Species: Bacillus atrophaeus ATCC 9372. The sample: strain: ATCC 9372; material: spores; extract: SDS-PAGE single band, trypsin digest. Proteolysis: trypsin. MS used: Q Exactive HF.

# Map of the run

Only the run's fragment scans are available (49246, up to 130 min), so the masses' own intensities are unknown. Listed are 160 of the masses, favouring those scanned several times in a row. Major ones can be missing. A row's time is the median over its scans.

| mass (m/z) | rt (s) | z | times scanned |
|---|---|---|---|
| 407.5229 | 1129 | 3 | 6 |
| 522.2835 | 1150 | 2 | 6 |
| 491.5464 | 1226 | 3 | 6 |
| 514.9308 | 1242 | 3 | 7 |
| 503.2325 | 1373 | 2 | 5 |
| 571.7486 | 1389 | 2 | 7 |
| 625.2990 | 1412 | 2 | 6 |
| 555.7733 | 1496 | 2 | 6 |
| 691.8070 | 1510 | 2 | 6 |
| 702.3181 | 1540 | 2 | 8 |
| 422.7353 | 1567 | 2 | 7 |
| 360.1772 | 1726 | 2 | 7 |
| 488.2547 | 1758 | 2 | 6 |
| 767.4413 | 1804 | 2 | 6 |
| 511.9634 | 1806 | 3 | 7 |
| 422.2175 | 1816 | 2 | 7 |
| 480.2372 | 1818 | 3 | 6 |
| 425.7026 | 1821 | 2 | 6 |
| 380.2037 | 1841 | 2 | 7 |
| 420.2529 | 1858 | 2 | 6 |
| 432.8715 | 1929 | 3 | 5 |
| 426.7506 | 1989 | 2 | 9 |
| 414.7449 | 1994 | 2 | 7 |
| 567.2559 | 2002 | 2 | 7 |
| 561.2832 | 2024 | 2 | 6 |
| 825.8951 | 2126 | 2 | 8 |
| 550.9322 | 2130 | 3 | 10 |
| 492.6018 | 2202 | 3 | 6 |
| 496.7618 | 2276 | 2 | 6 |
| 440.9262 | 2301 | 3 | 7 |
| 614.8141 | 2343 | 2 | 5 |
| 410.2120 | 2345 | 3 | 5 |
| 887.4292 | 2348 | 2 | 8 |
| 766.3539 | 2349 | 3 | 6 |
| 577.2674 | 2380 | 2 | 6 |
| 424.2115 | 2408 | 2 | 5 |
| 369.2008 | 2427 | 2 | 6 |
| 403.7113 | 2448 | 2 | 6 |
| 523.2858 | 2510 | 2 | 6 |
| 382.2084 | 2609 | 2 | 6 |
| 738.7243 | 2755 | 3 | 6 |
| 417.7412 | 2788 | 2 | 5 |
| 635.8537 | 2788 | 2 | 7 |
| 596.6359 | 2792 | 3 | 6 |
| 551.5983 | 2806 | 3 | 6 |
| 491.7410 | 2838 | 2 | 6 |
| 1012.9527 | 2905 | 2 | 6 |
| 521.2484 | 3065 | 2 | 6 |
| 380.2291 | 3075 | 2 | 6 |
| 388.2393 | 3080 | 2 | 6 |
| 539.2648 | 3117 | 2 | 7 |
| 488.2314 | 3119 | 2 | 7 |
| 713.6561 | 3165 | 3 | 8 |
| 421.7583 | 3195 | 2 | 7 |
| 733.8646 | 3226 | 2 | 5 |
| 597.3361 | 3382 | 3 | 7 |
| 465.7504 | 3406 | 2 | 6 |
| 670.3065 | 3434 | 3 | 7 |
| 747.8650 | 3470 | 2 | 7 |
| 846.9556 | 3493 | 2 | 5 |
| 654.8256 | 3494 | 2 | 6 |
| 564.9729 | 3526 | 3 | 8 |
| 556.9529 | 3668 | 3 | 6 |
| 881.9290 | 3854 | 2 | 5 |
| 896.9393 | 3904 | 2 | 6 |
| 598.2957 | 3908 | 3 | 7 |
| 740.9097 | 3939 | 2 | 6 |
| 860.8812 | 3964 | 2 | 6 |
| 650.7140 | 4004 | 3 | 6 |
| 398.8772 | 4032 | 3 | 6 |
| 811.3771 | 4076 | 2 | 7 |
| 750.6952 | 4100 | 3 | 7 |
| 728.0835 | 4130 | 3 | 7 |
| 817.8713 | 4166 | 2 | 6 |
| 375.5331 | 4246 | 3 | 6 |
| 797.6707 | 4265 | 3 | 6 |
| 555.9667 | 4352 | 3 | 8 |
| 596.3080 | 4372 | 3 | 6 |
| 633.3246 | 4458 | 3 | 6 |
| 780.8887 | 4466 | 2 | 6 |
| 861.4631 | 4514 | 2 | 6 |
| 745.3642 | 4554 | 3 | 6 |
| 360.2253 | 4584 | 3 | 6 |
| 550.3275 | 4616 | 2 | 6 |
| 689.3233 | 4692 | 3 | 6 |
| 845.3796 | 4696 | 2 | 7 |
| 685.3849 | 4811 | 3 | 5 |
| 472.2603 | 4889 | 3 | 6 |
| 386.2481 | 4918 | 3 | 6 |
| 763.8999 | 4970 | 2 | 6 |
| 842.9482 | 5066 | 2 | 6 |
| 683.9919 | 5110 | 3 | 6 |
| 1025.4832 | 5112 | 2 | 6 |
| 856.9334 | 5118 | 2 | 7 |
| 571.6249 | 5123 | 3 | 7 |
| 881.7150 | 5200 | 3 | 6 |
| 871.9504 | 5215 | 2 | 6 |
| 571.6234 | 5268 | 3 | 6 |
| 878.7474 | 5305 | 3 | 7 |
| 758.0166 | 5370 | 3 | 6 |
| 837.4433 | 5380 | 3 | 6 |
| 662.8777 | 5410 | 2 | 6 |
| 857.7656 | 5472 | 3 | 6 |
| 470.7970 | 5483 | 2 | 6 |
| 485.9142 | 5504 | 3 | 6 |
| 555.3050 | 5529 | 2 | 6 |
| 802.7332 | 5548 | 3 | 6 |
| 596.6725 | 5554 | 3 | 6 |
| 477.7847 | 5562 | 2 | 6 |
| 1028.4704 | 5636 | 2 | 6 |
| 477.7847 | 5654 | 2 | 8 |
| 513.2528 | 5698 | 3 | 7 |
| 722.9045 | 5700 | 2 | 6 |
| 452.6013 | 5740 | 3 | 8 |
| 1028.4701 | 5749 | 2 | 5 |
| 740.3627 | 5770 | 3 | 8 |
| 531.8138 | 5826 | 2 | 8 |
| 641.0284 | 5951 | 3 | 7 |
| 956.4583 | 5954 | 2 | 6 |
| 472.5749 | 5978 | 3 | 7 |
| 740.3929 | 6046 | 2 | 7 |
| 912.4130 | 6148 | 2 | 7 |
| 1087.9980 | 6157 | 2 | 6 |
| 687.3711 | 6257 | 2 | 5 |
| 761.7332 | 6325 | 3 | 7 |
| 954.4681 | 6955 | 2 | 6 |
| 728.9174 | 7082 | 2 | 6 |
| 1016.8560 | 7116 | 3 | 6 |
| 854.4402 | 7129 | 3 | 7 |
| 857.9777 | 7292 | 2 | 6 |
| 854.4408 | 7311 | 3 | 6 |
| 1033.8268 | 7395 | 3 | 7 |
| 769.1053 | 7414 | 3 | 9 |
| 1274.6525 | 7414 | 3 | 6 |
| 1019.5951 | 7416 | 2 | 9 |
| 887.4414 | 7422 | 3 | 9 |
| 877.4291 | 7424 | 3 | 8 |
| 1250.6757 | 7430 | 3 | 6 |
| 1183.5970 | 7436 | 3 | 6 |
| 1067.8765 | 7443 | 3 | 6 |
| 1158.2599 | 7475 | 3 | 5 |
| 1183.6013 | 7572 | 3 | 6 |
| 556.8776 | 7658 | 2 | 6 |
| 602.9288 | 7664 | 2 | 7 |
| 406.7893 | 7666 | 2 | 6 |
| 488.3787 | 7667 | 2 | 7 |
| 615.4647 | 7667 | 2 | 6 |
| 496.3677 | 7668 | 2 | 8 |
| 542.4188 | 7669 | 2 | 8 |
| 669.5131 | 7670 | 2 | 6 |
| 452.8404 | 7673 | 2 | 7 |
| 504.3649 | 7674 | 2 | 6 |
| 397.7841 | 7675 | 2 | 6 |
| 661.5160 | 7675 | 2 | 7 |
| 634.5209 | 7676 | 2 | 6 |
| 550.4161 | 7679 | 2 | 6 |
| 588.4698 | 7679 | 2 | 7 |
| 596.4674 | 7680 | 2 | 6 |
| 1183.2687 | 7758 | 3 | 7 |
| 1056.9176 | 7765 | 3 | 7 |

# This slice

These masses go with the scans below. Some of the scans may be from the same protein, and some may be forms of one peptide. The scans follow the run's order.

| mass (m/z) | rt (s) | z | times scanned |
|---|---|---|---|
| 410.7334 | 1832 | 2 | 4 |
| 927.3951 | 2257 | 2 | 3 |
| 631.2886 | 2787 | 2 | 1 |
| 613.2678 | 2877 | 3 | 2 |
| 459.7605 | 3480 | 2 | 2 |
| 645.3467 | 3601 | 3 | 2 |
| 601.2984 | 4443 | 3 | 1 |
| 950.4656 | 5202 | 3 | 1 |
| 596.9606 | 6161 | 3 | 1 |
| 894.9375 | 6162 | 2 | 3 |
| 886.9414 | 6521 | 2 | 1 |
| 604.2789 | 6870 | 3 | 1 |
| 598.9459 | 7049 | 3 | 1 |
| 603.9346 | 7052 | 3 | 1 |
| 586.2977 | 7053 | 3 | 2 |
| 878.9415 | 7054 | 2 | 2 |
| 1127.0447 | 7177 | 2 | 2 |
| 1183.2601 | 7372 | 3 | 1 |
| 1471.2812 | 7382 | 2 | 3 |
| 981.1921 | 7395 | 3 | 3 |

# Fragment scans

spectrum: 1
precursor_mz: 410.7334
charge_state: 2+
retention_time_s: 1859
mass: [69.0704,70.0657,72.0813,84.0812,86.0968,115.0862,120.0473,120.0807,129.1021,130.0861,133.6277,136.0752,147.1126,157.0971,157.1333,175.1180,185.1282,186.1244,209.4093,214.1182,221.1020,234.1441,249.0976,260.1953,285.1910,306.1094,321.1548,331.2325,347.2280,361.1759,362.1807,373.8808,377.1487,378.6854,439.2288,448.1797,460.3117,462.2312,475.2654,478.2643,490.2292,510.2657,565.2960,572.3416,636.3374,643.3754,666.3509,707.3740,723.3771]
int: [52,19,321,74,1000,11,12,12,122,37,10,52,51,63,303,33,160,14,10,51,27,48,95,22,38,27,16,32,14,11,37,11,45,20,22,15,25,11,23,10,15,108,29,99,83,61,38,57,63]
Identified fragments:
m/z 84.0812: immonium K-NH3
m/z 86.0968: immonium L/I
m/z 129.1021: y1-H2O+
m/z 130.0861: y1-NH3+
m/z 147.1126: y1+
m/z 157.1333: a2+
m/z 185.1282: b2+
m/z 260.1953: y2+
m/z 306.1094: internal ASM(ox)
m/z 331.2325: y3+
m/z 377.1487: internal AASM(ox)
m/z 478.2643: y4+
m/z 490.2292: b5+
m/z 565.2960: y5+
m/z 572.3416: y6-CH4SO+
m/z 636.3374: y6+
m/z 643.3754: y7-CH4SO+
m/z 707.3740: y7+
Peptide call: IAASM(ox)ALK
Assignment confidence: 0.99
From: Elongation factor G (fusA, A0ABN3ZF15)

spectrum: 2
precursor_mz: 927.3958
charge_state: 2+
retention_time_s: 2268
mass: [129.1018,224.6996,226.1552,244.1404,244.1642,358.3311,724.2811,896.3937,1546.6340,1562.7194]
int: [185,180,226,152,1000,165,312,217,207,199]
Identified fragments:
m/z 129.1018: y1-H2O+
m/z 226.1552: y2-H2O+
m/z 244.1642: y2+
m/z 1546.6340: b13-CH4SO+
Peptide call: GTFTM(ox)HM(ox)DHYEEVPK
Assignment confidence: 0.60
From: Elongation factor G (fusA, A0ABN3ZF15), if the peptide is right

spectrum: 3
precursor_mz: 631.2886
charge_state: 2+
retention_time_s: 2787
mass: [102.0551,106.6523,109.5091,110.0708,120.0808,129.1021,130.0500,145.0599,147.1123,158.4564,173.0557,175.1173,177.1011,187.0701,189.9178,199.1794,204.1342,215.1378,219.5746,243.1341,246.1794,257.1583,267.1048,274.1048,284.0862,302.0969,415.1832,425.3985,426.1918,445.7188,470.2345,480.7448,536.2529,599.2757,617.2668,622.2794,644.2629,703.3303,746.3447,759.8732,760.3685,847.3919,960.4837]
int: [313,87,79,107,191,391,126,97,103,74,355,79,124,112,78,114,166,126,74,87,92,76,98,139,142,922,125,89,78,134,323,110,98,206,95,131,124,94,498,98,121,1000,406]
Identified fragments:
m/z 102.0551: immonium E
m/z 110.0708: immonium H
m/z 120.0808: immonium F
m/z 129.1021: y1-H2O+
m/z 145.0599: a2+
m/z 147.1123: y1+
m/z 173.0557: b2+
m/z 187.0701: internal GE
m/z 204.1342: y2+
m/z 215.1378: internal LT
m/z 243.1341: internal EL
m/z 274.1048: a3+
m/z 284.0862: b3-H2O+
m/z 302.0969: b3+
m/z 415.1832: b4+
m/z 470.2345: y4+
m/z 480.7448: y8++
m/z 536.2529: y9-H2O++
m/z 599.2757: y5+
m/z 622.2794: prec-H2O++
m/z 746.3447: y6+
m/z 847.3919: y7+
m/z 960.4837: y8+
Peptide call: DGELTFEHEGK
Assignment confidence: 0.99
From: Spore coat protein cotS (BATR1942_13960, A0ABN3ZDE9)

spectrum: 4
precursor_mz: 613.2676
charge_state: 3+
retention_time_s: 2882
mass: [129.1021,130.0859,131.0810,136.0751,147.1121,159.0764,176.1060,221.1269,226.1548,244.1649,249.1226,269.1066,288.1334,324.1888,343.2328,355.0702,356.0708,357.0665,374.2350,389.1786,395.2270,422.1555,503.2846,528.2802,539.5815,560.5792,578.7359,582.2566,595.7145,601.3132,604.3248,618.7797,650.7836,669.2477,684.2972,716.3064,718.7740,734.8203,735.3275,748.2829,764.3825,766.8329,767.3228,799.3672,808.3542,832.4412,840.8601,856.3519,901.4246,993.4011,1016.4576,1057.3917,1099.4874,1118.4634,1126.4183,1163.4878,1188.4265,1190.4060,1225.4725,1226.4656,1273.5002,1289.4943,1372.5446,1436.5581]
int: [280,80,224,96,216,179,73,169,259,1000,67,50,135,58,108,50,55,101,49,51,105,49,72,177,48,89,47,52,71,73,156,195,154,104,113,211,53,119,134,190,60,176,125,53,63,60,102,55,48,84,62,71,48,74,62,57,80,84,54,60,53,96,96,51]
Identified fragments:
m/z 129.1021: y1-H2O+
m/z 130.0859: y1-NH3+
m/z 131.0810: a2+
m/z 136.0751: immonium Y
m/z 147.1121: y1+
m/z 159.0764: b2+
m/z 221.1269: internal TF-CO
m/z 226.1548: y2-H2O+
m/z 244.1649: y2+
m/z 249.1226: internal TF
m/z 269.1066: internal MH
m/z 288.1334: b3-H2O+
m/z 343.2328: y3+
m/z 389.1786: b4-H2O+
m/z 422.1555: internal YEE
m/z 560.5792: y13+++
m/z 582.2566: y9++
m/z 601.3132: y5+
m/z 618.7797: y10-CH4SO++
m/z 650.7836: y10++
m/z 716.3064: y11++
m/z 748.2829: b12++
m/z 764.3825: y6+
m/z 766.8329: y12++
m/z 901.4246: y7+
m/z 1016.4576: y8+
m/z 1163.4878: y9+
Peptide call: GTFTMHM(ox)DHYEEVPK
Assignment confidence: 0.99
From: Elongation factor G (fusA, A0ABN3ZF15)
Likely also present: GATRGDGTTGEDITENLK/3 at m/z 612.30, with y4+ 503.2846, y5+ 604.3248, y7+ 832.4412, b12+ 1118.4634

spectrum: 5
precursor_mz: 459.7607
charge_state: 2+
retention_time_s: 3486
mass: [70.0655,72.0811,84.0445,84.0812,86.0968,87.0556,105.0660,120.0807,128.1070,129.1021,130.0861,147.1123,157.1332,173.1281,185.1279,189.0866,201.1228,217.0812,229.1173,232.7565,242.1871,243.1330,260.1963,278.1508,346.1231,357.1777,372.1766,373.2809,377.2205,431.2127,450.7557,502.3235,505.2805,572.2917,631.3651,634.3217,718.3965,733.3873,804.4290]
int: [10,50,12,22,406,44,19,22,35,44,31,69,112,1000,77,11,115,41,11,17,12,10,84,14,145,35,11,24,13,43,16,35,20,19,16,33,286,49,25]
Identified fragments:
m/z 84.0445: immonium E-H2O
m/z 84.0812: immonium K-NH3
m/z 86.0968: immonium L/I
m/z 129.1021: y1-H2O+
m/z 130.0861: y1-NH3+
m/z 147.1123: y1+
m/z 173.1281: a2+
m/z 189.0866: internal SE-CO
m/z 201.1228: b2+
m/z 217.0812: internal SE
m/z 242.1871: y2-H2O+
m/z 243.1330: internal EI
m/z 260.1963: y2+
m/z 346.1231: internal SEE
m/z 372.1766: internal EEI
m/z 373.2809: y3+
m/z 450.7557: prec-H2O++
m/z 502.3235: y4+
m/z 631.3651: y5+
m/z 718.3965: y6+
Peptide call: SISEEIIK
Assignment confidence: 0.99
From: Elongation factor G (fusA, A0ABN3ZF15)
Likely also present: LAVEQVMK/2 at m/z 459.26, with b2+ 185.1279, y2+ 278.1508, y3+ 377.2205, y4+ 505.2805, y5+ 634.3217, y6+ 733.3873, y7+ 804.4290

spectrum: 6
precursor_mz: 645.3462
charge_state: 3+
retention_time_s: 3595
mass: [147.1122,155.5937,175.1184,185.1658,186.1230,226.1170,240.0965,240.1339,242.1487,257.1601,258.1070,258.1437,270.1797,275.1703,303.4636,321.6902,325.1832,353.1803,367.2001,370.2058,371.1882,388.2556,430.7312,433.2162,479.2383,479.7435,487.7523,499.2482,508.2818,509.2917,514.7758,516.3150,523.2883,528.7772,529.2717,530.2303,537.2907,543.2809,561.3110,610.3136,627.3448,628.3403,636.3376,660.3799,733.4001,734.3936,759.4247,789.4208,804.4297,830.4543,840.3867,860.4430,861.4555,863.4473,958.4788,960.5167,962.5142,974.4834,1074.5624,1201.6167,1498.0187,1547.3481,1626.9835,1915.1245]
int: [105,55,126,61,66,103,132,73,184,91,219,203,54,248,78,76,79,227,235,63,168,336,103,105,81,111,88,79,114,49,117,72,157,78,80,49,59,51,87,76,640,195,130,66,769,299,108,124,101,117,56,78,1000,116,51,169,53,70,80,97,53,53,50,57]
Identified fragments:
m/z 175.1184: y1+
m/z 226.1170: internal PQ
m/z 321.6902: b5-H2O++
m/z 325.1832: internal PQV
m/z 367.2001: y6++
m/z 430.7312: b7++
m/z 433.2162: b3+
m/z 479.2383: b8-NH3++
m/z 487.7523: b8++
m/z 508.2818: y4+
m/z 528.7772: b9-NH3++
m/z 529.2717: y10-NH3++
m/z 537.2907: b9++
m/z 561.3110: b4+
m/z 636.3376: y5+
m/z 660.3799: b5+
m/z 733.4001: y6+
m/z 789.4208: b6+
m/z 804.4297: y7+
m/z 860.4430: b7+
m/z 861.4555: y8+
m/z 960.5167: y9+
m/z 974.4834: b8+
m/z 1074.5624: y10+
m/z 1201.6167: b11+
Peptide call: REFKVEANVGAPQVAYR
Assignment confidence: 0.99
From: Elongation factor G (fusA, A0ABN3ZF15)

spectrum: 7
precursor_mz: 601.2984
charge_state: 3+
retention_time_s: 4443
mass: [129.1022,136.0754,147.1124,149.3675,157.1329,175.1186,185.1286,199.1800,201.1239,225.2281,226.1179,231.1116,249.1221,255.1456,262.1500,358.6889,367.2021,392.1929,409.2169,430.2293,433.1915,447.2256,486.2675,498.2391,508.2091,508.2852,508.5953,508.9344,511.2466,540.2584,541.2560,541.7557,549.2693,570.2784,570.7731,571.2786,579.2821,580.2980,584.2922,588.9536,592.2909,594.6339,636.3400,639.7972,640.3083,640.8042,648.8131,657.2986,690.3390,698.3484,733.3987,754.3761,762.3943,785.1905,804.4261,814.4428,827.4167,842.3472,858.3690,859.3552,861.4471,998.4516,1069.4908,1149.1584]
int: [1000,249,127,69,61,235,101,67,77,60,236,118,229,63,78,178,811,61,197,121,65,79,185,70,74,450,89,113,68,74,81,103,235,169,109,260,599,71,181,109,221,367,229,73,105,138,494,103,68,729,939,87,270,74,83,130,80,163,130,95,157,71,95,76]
Compared with scan 6, this peptide measures about 132.14 Da lighter. Recurring here: that scan's y1+, y4+, y5+, y6+, y6++, y7+ and y8+. Moved by the same mass: scan 6's b8+ to 842.3472 (b7+ here), b11+ to 1069.4908 (b10+ here).
Identified fragments:
m/z 136.0754: immonium Y
m/z 175.1186: y1+
m/z 226.1179: internal GAP
m/z 358.6889: y6-NH3++
m/z 367.2021: y6++
m/z 392.1929: y3-NH3+
m/z 409.2169: y3+
m/z 508.2852: y4+
m/z 636.3400: y5+
m/z 733.3987: y6+
m/z 804.4261: y7+
m/z 842.3472: b7+
m/z 861.4471: y8+
m/z 998.4516: b9+
m/z 1069.4908: b10+
Peptide call: EFKVEANVGAPQVAYR and an aluminium ion in place of three protons (+23.958 Da), position not fixed by the fragments
Assignment confidence: 0.90
From: Elongation factor G (fusA, A0ABN3ZF15)

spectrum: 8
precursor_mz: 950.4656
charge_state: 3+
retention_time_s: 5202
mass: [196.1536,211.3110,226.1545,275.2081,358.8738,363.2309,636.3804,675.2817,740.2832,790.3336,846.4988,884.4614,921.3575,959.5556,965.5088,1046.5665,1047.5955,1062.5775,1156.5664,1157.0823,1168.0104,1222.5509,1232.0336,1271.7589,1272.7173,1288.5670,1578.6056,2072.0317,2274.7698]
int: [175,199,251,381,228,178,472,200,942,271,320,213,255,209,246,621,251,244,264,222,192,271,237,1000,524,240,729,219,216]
Identified fragments:
m/z 226.1545: internal PK
m/z 275.2081: y2+
m/z 636.3804: y11++
m/z 675.2817: b6+
m/z 740.2832: b12++
m/z 846.4988: y7+
m/z 921.3575: b8+
m/z 1156.5664: y19++
m/z 1222.5509: b21-H2O++
m/z 1271.7589: y11+
m/z 1578.6056: b13+
Peptide call: GTFTMHMDHYEEVPKSISEEIIKK
Assignment confidence: 0.90
From: Elongation factor G (fusA, A0ABN3ZF15)

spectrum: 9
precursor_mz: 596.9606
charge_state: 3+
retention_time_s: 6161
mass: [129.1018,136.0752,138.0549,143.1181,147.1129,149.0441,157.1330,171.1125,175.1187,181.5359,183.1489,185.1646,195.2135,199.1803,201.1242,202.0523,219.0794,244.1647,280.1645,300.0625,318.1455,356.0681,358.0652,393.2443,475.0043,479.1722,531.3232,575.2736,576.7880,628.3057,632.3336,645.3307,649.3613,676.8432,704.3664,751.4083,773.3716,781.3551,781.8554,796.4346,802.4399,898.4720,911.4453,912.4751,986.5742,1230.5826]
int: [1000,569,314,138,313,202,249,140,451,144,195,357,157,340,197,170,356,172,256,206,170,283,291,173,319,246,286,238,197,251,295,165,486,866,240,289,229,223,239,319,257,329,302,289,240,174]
Identified fragments:
m/z 136.0752: immonium Y
m/z 175.1187: y1+
m/z 219.0794: b2+
m/z 318.1455: b3+
m/z 531.3232: y5+
m/z 751.4083: y7+
m/z 898.4720: y8+
Peptide call: AM(ox)VPLSEM(ox)FGYATALR
Assignment confidence: 0.90
From: Elongation factor G (fusA, A0ABN3ZF15)

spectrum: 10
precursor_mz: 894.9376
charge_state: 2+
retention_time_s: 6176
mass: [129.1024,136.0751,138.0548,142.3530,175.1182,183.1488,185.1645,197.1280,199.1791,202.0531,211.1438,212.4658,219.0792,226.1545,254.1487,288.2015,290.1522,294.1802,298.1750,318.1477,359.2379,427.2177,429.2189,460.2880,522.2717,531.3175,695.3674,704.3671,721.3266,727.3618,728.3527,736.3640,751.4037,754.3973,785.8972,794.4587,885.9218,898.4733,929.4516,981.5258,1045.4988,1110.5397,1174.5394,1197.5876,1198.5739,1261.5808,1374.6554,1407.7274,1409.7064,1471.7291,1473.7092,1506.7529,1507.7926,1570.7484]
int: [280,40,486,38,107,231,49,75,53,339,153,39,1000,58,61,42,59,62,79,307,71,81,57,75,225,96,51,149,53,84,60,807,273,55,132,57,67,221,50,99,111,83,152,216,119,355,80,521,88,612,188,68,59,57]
Same neutral mass as scan 9, in a different charge state and at about the same time. Recurring here: that scan's b2+, b3+, y1+, y5+, y7+ and y8+.
Identified fragments:
m/z 136.0751: immonium Y
m/z 175.1182: y1+
m/z 183.1488: internal PL-CO
m/z 197.1280: internal VP
m/z 211.1438: internal PL
m/z 219.0792: b2+
m/z 254.1487: b3-CH4SO+
m/z 288.2015: y2+
m/z 290.1522: a3+
m/z 298.1750: internal PLS
m/z 318.1477: b3+
m/z 359.2379: y3+
m/z 427.2177: internal PLSE
m/z 460.2880: y4+
m/z 531.3175: y5+
m/z 704.3671: y13-CH4SO++
m/z 727.3618: y13-H2O++
m/z 736.3640: y13++
m/z 751.4037: y7+
m/z 785.8972: y14++
m/z 885.9218: prec-H2O++
m/z 898.4733: y8+
m/z 1045.4988: y9+
m/z 1174.5394: y10+
m/z 1197.5876: y11-CH4SO+
m/z 1261.5808: y11+
m/z 1374.6554: y12+
m/z 1407.7274: y13-CH4SO+
m/z 1471.7291: y13+
Peptide call: AM(ox)VPLSEM(ox)FGYATALR
Assignment confidence: 0.99
From: Elongation factor G (fusA, A0ABN3ZF15)

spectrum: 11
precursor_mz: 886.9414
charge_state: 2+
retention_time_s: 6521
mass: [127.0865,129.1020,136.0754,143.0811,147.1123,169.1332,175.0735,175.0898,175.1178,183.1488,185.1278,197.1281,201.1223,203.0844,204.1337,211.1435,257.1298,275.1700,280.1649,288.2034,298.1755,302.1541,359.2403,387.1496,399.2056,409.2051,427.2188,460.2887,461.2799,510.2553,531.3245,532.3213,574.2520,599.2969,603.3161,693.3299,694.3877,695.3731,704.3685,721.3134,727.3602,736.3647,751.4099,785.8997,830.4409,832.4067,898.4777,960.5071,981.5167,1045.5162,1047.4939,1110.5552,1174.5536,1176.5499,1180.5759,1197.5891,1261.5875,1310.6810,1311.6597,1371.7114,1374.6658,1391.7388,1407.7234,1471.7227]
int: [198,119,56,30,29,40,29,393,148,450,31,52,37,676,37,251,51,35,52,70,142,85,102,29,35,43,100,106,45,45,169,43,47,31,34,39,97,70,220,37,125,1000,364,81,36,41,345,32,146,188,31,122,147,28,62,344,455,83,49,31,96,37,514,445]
Relative to scan 9, this peptide measures about 15.99 Da lighter. Recurring here: that scan's y1+, y5+, y7+ and y8+. Moved by the same mass: scan 9's b2+ to 203.0844, b3+ to 302.1541.
Identified fragments:
m/z 136.0754: immonium Y
m/z 169.1332: internal VP-CO
m/z 175.0898: a2+
m/z 175.1178: y1+
m/z 183.1488: internal PL-CO
m/z 185.1278: internal AL
m/z 197.1281: internal VP
m/z 201.1223: internal LS
m/z 203.0844: b2+
m/z 211.1435: internal PL
m/z 280.1649: internal PLS-H2O
m/z 288.2034: y2+
m/z 298.1755: internal PLS
m/z 302.1541: b3+
m/z 359.2403: y3+
m/z 399.2056: b4+
m/z 427.2188: internal PLSE
m/z 460.2887: y4+
m/z 531.3245: y5+
m/z 574.2520: internal PLSEM(ox)
m/z 694.3877: y6+
m/z 704.3685: y13-CH4SO++
m/z 727.3602: y13-H2O++
m/z 736.3647: y13++
m/z 751.4099: y7+
m/z 785.8997: y14++
m/z 898.4777: y8+
m/z 981.5167: y9-CH4SO+
m/z 1045.5162: y9+
m/z 1110.5552: y10-CH4SO+
m/z 1174.5536: y10+
m/z 1197.5891: y11-CH4SO+
m/z 1261.5875: y11+
m/z 1310.6810: y12-CH4SO+
m/z 1374.6658: y12+
m/z 1407.7234: y13-CH4SO+
m/z 1471.7227: y13+
Peptide call: AMVPLSEM(ox)FGYATALR
Assignment confidence: 0.99
From: Elongation factor G (fusA, A0ABN3ZF15)

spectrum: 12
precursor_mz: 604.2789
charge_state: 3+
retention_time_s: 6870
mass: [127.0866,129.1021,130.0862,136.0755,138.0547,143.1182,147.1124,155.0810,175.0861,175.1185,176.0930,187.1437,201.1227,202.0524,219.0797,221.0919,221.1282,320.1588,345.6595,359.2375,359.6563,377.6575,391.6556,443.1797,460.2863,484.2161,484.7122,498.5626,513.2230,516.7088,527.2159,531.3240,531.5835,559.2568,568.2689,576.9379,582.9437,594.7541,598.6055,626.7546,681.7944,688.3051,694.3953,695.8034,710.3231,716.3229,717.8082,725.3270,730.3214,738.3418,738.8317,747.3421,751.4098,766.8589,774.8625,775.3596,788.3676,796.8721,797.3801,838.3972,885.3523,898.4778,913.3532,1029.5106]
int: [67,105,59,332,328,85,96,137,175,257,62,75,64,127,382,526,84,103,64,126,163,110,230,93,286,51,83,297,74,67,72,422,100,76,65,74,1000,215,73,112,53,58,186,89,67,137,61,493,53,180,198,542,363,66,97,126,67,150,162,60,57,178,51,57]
Against scan 10, this peptide measures about 21.95 Da heavier. Recurring here: scan 10's b2+, y1+, y3+, y4+, y5+, y7+ and y8+. Shifted by that mass, divided by the ion's charge: scan 10's y13++ to 747.3421, y14++ to 796.8721.
Identified fragments:
m/z 136.0755: immonium Y
m/z 155.0810: b2-CH4SO+
m/z 175.1185: y1+
m/z 219.0797: b2+
m/z 359.2375: y3+
m/z 460.2863: y4+
m/z 498.5626: y13+++
m/z 531.3240: y5+
m/z 531.5835: y14+++
m/z 582.9437: prec-CH4SO+++
m/z 598.6055: prec-NH3+++
m/z 694.3953: y6+
m/z 738.3418: y13-H2O++
m/z 738.8317: y13-NH3++
m/z 747.3421: y13++
m/z 751.4098: y7+
m/z 788.3676: y14-NH3++
m/z 796.8721: y14++
m/z 797.3801: y14++ isotope
m/z 885.3523: a8+
m/z 898.4778: y8+
m/z 913.3532: b8+
m/z 1029.5106: y9+
Peptide call: AM(ox)VPLSEMFGYATALR, carrying a calcium ion in place of two protons (+37.947 Da) at an undetermined site
Assignment confidence: 0.90
From: Elongation factor G (fusA, A0ABN3ZF15)

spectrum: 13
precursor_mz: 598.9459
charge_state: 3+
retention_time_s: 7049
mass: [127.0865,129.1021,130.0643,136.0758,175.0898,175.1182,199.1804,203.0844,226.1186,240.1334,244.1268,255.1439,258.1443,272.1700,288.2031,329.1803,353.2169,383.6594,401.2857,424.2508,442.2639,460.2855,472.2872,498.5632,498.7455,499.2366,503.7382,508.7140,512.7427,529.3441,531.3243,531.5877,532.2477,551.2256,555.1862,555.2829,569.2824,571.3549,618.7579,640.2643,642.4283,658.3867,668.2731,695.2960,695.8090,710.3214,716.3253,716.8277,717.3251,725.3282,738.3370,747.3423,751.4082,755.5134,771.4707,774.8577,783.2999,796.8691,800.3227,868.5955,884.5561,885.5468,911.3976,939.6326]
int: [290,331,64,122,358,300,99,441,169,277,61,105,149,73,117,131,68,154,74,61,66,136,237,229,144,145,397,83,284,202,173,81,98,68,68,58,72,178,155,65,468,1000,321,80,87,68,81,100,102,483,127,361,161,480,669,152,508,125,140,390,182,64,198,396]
Identified fragments:
m/z 136.0758: immonium Y
m/z 175.0898: a2+
m/z 175.1182: y1+
m/z 203.0844: b2+
m/z 288.2031: y2+
m/z 460.2855: y4+
m/z 498.5632: y13+++
m/z 531.3243: y5+
m/z 531.5877: y14+++
m/z 738.3370: y13-H2O++
m/z 747.3423: y13++
m/z 751.4082: y7+
m/z 796.8691: y14++
Peptide call: AMVPLSEMFGYATALR and a calcium ion in place of two protons (+37.947 Da), position not fixed by the fragments
Assignment confidence: 0.40
From: Elongation factor G (fusA, A0ABN3ZF15), if the peptide is right

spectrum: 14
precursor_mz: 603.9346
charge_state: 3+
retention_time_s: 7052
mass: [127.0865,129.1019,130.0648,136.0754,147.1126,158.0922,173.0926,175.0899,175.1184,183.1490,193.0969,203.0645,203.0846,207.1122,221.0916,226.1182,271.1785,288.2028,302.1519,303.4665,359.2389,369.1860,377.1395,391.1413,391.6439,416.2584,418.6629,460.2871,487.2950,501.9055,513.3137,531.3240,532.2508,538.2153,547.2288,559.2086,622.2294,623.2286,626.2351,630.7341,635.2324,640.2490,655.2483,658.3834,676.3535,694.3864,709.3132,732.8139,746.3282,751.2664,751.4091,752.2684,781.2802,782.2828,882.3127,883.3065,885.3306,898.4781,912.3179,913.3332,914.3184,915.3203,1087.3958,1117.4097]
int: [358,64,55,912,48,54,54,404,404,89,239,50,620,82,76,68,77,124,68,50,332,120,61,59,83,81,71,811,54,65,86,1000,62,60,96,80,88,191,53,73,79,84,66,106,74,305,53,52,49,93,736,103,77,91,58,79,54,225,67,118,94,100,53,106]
Against scan 10, the neutral mass is about 20.92 Da heavier. Shared peaks include scan 10's y1+, y2+, y3+, y4+, y5+, y7+ and y8+.
Identified fragments:
m/z 136.0754: immonium Y
m/z 158.0922: y1-NH3+
m/z 173.0926: internal AT
m/z 175.0899: a2+
m/z 175.1184: y1+
m/z 193.0969: internal GY-CO
m/z 203.0846: b2+
m/z 221.0916: internal GY
m/z 271.1785: y2-NH3+
m/z 288.2028: y2+
m/z 302.1519: b3+
m/z 359.2389: y3+
m/z 460.2871: y4+
m/z 513.3137: y5-H2O+
m/z 531.3240: y5+
m/z 694.3864: y6+
m/z 751.4091: y7+
m/z 781.2802: b7+
m/z 898.4781: y8+
m/z 912.3179: b8+
Peptide call: AMVPLSEMFGYATALR and an iron(III) ion in place of three protons (+52.911 Da), position not fixed by the fragments
Assignment confidence: 0.90
From: Elongation factor G (fusA, A0ABN3ZF15)

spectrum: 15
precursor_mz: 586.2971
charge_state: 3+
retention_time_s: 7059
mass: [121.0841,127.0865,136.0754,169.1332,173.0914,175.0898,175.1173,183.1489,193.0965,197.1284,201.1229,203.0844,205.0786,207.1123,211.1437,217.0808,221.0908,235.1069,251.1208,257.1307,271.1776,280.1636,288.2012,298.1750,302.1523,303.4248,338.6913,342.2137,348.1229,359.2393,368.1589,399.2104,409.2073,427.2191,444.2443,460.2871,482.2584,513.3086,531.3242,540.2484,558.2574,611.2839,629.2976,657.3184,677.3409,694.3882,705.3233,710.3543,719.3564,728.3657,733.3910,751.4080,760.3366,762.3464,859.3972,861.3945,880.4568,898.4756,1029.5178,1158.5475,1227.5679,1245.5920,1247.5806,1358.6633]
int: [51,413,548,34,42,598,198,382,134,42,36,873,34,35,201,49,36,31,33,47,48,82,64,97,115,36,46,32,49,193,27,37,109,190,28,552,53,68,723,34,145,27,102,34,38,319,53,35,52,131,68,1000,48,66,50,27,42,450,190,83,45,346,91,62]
Relative to scan 11, this peptide measures about 16.00 Da lighter. Recurring here: scan 11's y1+, y2+, y3+, y4+, y5+, y6+, y7+ and y8+. Moved by the same mass: scan 11's y9+ to 1029.5178, y10+ to 1158.5475, y11+ to 1245.5920, y12+ to 1358.6633.
Identified fragments:
m/z 136.0754: immonium Y
m/z 169.1332: internal VP-CO
m/z 173.0914: internal AT
m/z 175.0898: a2+
m/z 175.1173: y1+
m/z 183.1489: internal PL-CO
m/z 193.0965: internal GY-CO
m/z 197.1284: internal VP
m/z 201.1229: internal LS
m/z 203.0844: b2+
m/z 207.1123: internal YA-CO
m/z 211.1437: internal PL
m/z 217.0808: internal SE
m/z 221.0908: internal GY
m/z 235.1069: internal YA
m/z 271.1776: y2-NH3+
m/z 280.1636: internal PLS-H2O
m/z 288.2012: y2+
m/z 298.1750: internal PLS
m/z 302.1523: b3+
m/z 338.6913: y6-H2O++
m/z 342.2137: y3-NH3+
m/z 348.1229: internal SEM
m/z 359.2393: y3+
m/z 368.1589: internal FGY
m/z 427.2191: internal PLSE
m/z 460.2871: y4+
m/z 513.3086: y5-H2O+
m/z 531.3242: y5+
m/z 558.2574: internal PLSEM
m/z 694.3882: y6+
m/z 705.3233: internal PLSEMF
m/z 710.3543: b7-H2O+
m/z 719.3564: y13-H2O++
m/z 728.3657: b7+
m/z 733.3910: y7-H2O+
m/z 751.4080: y7+
m/z 859.3972: b8+
m/z 880.4568: y8-H2O+
m/z 898.4756: y8+
m/z 1029.5178: y9+
m/z 1158.5475: y10+
m/z 1227.5679: y11-H2O+
m/z 1245.5920: y11+
m/z 1358.6633: y12+
Peptide call: AMVPLSEMFGYATALR
Assignment confidence: 0.99
From: Elongation factor G (fusA, A0ABN3ZF15)

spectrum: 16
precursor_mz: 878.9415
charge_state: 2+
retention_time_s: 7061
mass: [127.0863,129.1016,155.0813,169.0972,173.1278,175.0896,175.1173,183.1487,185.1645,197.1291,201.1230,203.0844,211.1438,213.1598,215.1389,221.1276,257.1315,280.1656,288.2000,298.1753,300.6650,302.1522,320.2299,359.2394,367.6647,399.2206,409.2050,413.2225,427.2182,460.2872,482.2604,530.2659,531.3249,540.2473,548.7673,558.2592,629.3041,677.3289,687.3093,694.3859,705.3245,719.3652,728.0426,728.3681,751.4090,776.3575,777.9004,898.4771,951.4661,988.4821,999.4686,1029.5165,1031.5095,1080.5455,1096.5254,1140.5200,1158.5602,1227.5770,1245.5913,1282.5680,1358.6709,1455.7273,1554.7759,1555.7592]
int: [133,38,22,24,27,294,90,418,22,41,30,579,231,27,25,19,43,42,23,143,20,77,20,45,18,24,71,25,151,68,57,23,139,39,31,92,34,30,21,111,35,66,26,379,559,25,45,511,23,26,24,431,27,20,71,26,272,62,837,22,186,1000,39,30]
The same neutral mass as scan 15, in a different charge state and at about the same time. The peaks in common include that scan's y5+, y6+, y7+, y8+, y9+, y10+, y11+ and y12+.
Identified fragments:
m/z 173.1278: internal LS-CO
m/z 175.0896: a2+
m/z 175.1173: y1+
m/z 183.1487: internal PL-CO
m/z 197.1291: internal VP
m/z 201.1230: internal LS
m/z 203.0844: b2+
m/z 211.1438: internal PL
m/z 280.1656: internal PLS-H2O
m/z 288.2000: y2+
m/z 298.1753: internal PLS
m/z 302.1522: b3+
m/z 359.2394: y3+
m/z 427.2182: internal PLSE
m/z 460.2872: y4+
m/z 531.3249: y5+
m/z 558.2592: internal PLSEM
m/z 694.3859: y6+
m/z 705.3245: internal PLSEMF
m/z 719.3652: y13-H2O++
m/z 728.3681: b7+
m/z 751.4090: y7+
m/z 777.9004: y14++
m/z 898.4771: y8+
m/z 1029.5165: y9+
m/z 1158.5602: y10+
m/z 1227.5770: y11-H2O+
m/z 1245.5913: y11+
m/z 1358.6709: y12+
m/z 1455.7273: y13+
Peptide call: AMVPLSEMFGYATALR
Assignment confidence: 0.99
From: Elongation factor G (fusA, A0ABN3ZF15)

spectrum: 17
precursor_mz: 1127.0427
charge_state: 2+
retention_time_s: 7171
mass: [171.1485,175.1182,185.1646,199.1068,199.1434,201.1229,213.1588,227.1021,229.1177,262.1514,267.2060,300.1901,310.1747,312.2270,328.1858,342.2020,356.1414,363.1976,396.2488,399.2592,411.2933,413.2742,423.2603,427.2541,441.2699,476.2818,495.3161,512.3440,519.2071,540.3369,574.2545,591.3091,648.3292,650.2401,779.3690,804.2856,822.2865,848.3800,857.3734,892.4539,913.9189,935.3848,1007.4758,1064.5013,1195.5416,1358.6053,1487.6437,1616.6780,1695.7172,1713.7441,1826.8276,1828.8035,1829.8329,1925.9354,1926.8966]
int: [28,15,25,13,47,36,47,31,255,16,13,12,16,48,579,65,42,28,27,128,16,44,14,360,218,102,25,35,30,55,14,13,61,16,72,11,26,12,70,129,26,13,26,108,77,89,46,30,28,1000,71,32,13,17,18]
Identified fragments:
m/z 171.1485: internal VV-CO
m/z 175.1182: y1+
m/z 185.1646: internal VI-CO
m/z 199.1068: internal PE-CO
m/z 199.1434: internal VV
m/z 201.1229: a2+
m/z 213.1588: internal VI
m/z 227.1021: internal PE
m/z 229.1177: b2+
m/z 262.1514: y2+
m/z 300.1901: a3+
m/z 310.1747: b3-H2O+
m/z 312.2270: internal VVI
m/z 328.1858: b3+
m/z 356.1414: internal PEE
m/z 363.1976: y3+
m/z 399.2592: a4+
m/z 427.2541: b4+
m/z 441.2699: internal EVVI
m/z 476.2818: y4+
m/z 512.3440: a5+
m/z 519.2071: internal PEEY
m/z 540.3369: b5+
m/z 591.3091: y5+
m/z 648.3292: y6+
m/z 779.3690: y7+
m/z 857.3734: y15++
m/z 892.4539: y8+
m/z 913.9189: y16++
m/z 1007.4758: y9+
m/z 1064.5013: y10+
m/z 1195.5416: y11+
m/z 1358.6053: y12+
m/z 1487.6437: y13+
m/z 1616.6780: y14+
m/z 1695.7172: y15-H2O+
m/z 1713.7441: y15+
m/z 1826.8276: y16+
Peptide call: VEVVIPEEYMGDIMGDITSR
Assignment confidence: 0.99
From: Elongation factor G (fusA, A0ABN3ZF15)

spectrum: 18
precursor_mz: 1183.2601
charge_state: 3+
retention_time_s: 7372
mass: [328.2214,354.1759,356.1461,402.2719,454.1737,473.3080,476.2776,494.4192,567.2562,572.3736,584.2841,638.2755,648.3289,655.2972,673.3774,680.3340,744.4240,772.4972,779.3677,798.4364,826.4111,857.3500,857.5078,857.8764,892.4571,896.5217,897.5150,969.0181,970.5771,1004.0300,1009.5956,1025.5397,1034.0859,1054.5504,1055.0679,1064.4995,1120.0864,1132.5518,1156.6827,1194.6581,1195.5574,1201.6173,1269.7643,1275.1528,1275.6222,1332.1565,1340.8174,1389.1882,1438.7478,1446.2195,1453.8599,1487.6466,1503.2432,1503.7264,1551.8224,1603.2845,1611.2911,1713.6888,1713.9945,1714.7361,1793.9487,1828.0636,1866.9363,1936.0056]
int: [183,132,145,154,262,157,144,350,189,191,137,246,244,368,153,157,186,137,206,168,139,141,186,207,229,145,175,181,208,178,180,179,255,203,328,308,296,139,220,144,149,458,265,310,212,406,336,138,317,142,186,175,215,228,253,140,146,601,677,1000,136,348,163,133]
Relative to scan 17, the neutral mass is about 1294.69 Da heavier. The peaks in common include that scan's y4+, y6+, y7+, y8+, y10+ and y13+.
Identified fragments:
m/z 454.1737: b4-NH3+
m/z 476.2776: y4+
m/z 567.2562: b5-NH3+
m/z 584.2841: b5+
m/z 648.3289: y6+
m/z 680.3340: b6-NH3+
m/z 779.3677: y7+
m/z 826.4111: b7+
m/z 892.4571: y8+
m/z 1064.4995: y10+
m/z 1487.6466: y13+
Peptide call: C(cam)NPVLLEPIMKVEVVIPEEYMGDIMGDITSR
Assignment confidence: 0.90
From: Elongation factor G (fusA, A0ABN3ZF15)

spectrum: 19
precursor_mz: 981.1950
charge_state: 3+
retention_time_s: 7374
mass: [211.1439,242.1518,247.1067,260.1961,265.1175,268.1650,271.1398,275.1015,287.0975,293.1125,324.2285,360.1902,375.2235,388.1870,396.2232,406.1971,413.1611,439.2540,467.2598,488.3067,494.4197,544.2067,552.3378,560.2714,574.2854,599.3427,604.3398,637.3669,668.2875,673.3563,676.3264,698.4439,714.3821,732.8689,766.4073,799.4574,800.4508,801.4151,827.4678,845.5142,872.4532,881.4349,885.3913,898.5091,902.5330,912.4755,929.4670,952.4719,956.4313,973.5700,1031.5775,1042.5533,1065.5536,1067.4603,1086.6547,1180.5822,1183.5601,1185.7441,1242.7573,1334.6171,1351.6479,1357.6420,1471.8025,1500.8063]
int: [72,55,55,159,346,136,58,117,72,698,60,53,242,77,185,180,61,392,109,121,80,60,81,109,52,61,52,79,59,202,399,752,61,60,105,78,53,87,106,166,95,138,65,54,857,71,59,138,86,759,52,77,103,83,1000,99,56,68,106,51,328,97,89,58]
Identified fragments:
m/z 211.1439: internal IP
m/z 242.1518: internal AGL
m/z 260.1961: y2+
m/z 265.1175: a2+
m/z 268.1650: internal PAV
m/z 271.1398: internal NGV
m/z 275.1015: b2-H2O+
m/z 287.0975: internal DNG
m/z 293.1125: b2+
m/z 324.2285: internal PLI
m/z 375.2235: y3+
m/z 388.1870: b3-H2O+
m/z 396.2232: internal PAVQ
m/z 406.1971: b3+
m/z 439.2540: internal PLID
m/z 467.2598: internal PAVQA
m/z 488.3067: y4+
m/z 552.3378: internal PLIDI
m/z 574.2854: b5+
m/z 673.3563: b6+
m/z 698.4439: y6+
m/z 801.4151: b7+
m/z 845.5142: y7+
m/z 872.4532: b8+
m/z 902.5330: y8+
m/z 929.4670: b9+
m/z 973.5700: y9+
m/z 1042.5533: b10+
m/z 1086.6547: y10+
m/z 1242.7573: y12+
m/z 1471.8025: y14+
Peptide call: EYIPAVQAGLEDALDNGVIAGFPLIDIK
Assignment confidence: 0.99
From: Elongation factor G (fusA, A0ABN3ZF15)

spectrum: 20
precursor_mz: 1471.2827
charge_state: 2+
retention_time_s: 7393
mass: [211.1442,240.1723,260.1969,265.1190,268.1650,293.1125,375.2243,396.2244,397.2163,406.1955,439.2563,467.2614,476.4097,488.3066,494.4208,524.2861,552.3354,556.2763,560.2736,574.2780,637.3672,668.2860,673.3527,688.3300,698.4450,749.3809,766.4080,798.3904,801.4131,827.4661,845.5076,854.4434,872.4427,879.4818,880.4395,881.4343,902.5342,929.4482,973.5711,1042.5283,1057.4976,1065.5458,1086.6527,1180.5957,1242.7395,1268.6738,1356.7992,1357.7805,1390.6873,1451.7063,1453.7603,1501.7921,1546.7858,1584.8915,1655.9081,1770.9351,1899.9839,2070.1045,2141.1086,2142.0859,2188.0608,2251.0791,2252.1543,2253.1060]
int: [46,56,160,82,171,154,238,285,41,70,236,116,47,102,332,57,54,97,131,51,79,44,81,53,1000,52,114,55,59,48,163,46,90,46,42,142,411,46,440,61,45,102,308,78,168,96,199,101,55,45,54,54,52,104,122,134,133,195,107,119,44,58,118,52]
The same neutral mass as scan 19, in a different charge state and at about the same time. The peaks in common include scan 19's y3+, y4+, y6+, y7+, y8+, y9+, y10+ and y12+.
Identified fragments:
m/z 211.1442: internal IP
m/z 260.1969: y2+
m/z 265.1190: a2+
m/z 268.1650: internal PAV
m/z 293.1125: b2+
m/z 375.2243: y3+
m/z 396.2244: internal PAVQ
m/z 406.1955: b3+
m/z 439.2563: internal PLID
m/z 467.2614: internal PAVQA
m/z 488.3066: y4+
m/z 552.3354: internal PLIDI
m/z 556.2763: b5-H2O+
m/z 574.2780: b5+
m/z 673.3527: b6+
m/z 698.4450: y6+
m/z 801.4131: b7+
m/z 845.5076: y7+
m/z 854.4434: b8-H2O+
m/z 872.4427: b8+
m/z 902.5342: y8+
m/z 973.5711: y9+
m/z 1086.6527: y10+
m/z 1242.7395: y12+
m/z 1268.6738: y25++
m/z 1356.7992: y13+
m/z 1584.8915: y15+
m/z 1655.9081: y16+
m/z 1770.9351: y17+
m/z 1899.9839: y18+
m/z 2070.1045: y20+
m/z 2141.1086: y21+
m/z 2252.1543: y22-NH3+
Peptide call: EYIPAVQAGLEDALDNGVIAGFPLIDIK
Assignment confidence: 0.99
From: Elongation factor G (fusA, A0ABN3ZF15)

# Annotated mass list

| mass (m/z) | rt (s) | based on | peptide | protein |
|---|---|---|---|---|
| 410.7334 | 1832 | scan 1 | IAASM(ox)ALK | fusA |
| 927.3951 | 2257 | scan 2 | GTFTM(ox)HM(ox)DHYEEVPK (uncertain) | fusA, if the peptide is right |
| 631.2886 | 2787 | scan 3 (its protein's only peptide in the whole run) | DGELTFEHEGK | Spore coat protein cotS (A0ABN3ZDE9) (rests on one peptide) |
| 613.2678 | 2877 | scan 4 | GTFTMHM(ox)DHYEEVPK | fusA |
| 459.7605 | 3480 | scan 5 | SISEEIIK | fusA |
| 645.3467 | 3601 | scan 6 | REFKVEANVGAPQVAYR | fusA |
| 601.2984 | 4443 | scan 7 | EFKVEANVGAPQVAYR, carrying an aluminium ion in place of three protons (+23.958 Da) at an undetermined site | fusA |
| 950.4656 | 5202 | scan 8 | GTFTMHMDHYEEVPKSISEEIIKK | fusA |
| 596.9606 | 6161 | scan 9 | AM(ox)VPLSEM(ox)FGYATALR | fusA |
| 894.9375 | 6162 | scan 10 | AM(ox)VPLSEM(ox)FGYATALR | fusA |
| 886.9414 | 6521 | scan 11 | AMVPLSEM(ox)FGYATALR | fusA |
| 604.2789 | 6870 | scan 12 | AM(ox)VPLSEMFGYATALR, carrying a calcium ion in place of two protons (+37.947 Da) at an undetermined site | fusA |
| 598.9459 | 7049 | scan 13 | AMVPLSEMFGYATALR, carrying a calcium ion in place of two protons (+37.947 Da) at an undetermined site (only a guess) | fusA, if the peptide is right |
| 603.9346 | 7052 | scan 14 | AMVPLSEMFGYATALR, carrying an iron(III) ion in place of three protons (+52.911 Da) at an undetermined site | fusA |
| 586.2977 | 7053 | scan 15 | AMVPLSEMFGYATALR | fusA |
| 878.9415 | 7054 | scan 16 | AMVPLSEMFGYATALR | fusA |
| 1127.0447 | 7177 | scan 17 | VEVVIPEEYMGDIMGDITSR | fusA |
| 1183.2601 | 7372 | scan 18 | C(cam)NPVLLEPIMKVEVVIPEEYMGDIMGDITSR | fusA |
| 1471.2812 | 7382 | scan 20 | EYIPAVQAGLEDALDNGVIAGFPLIDIK | fusA |
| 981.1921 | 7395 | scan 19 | EYIPAVQAGLEDALDNGVIAGFPLIDIK | fusA |

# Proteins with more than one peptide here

- Scans 1, 4, 5, 6, 7, 8, 9, 10, 11, 12, 14, 15, 16, 17, 18, 19 and 20: 10 peptides of Elongation factor G (fusA, A0ABN3ZF15). These scans cover residues 466-482, 535-562, 582-589, 595-625, 643-658 and 665-688 of its 692 residues. Scans 2 and 13 may belong here too.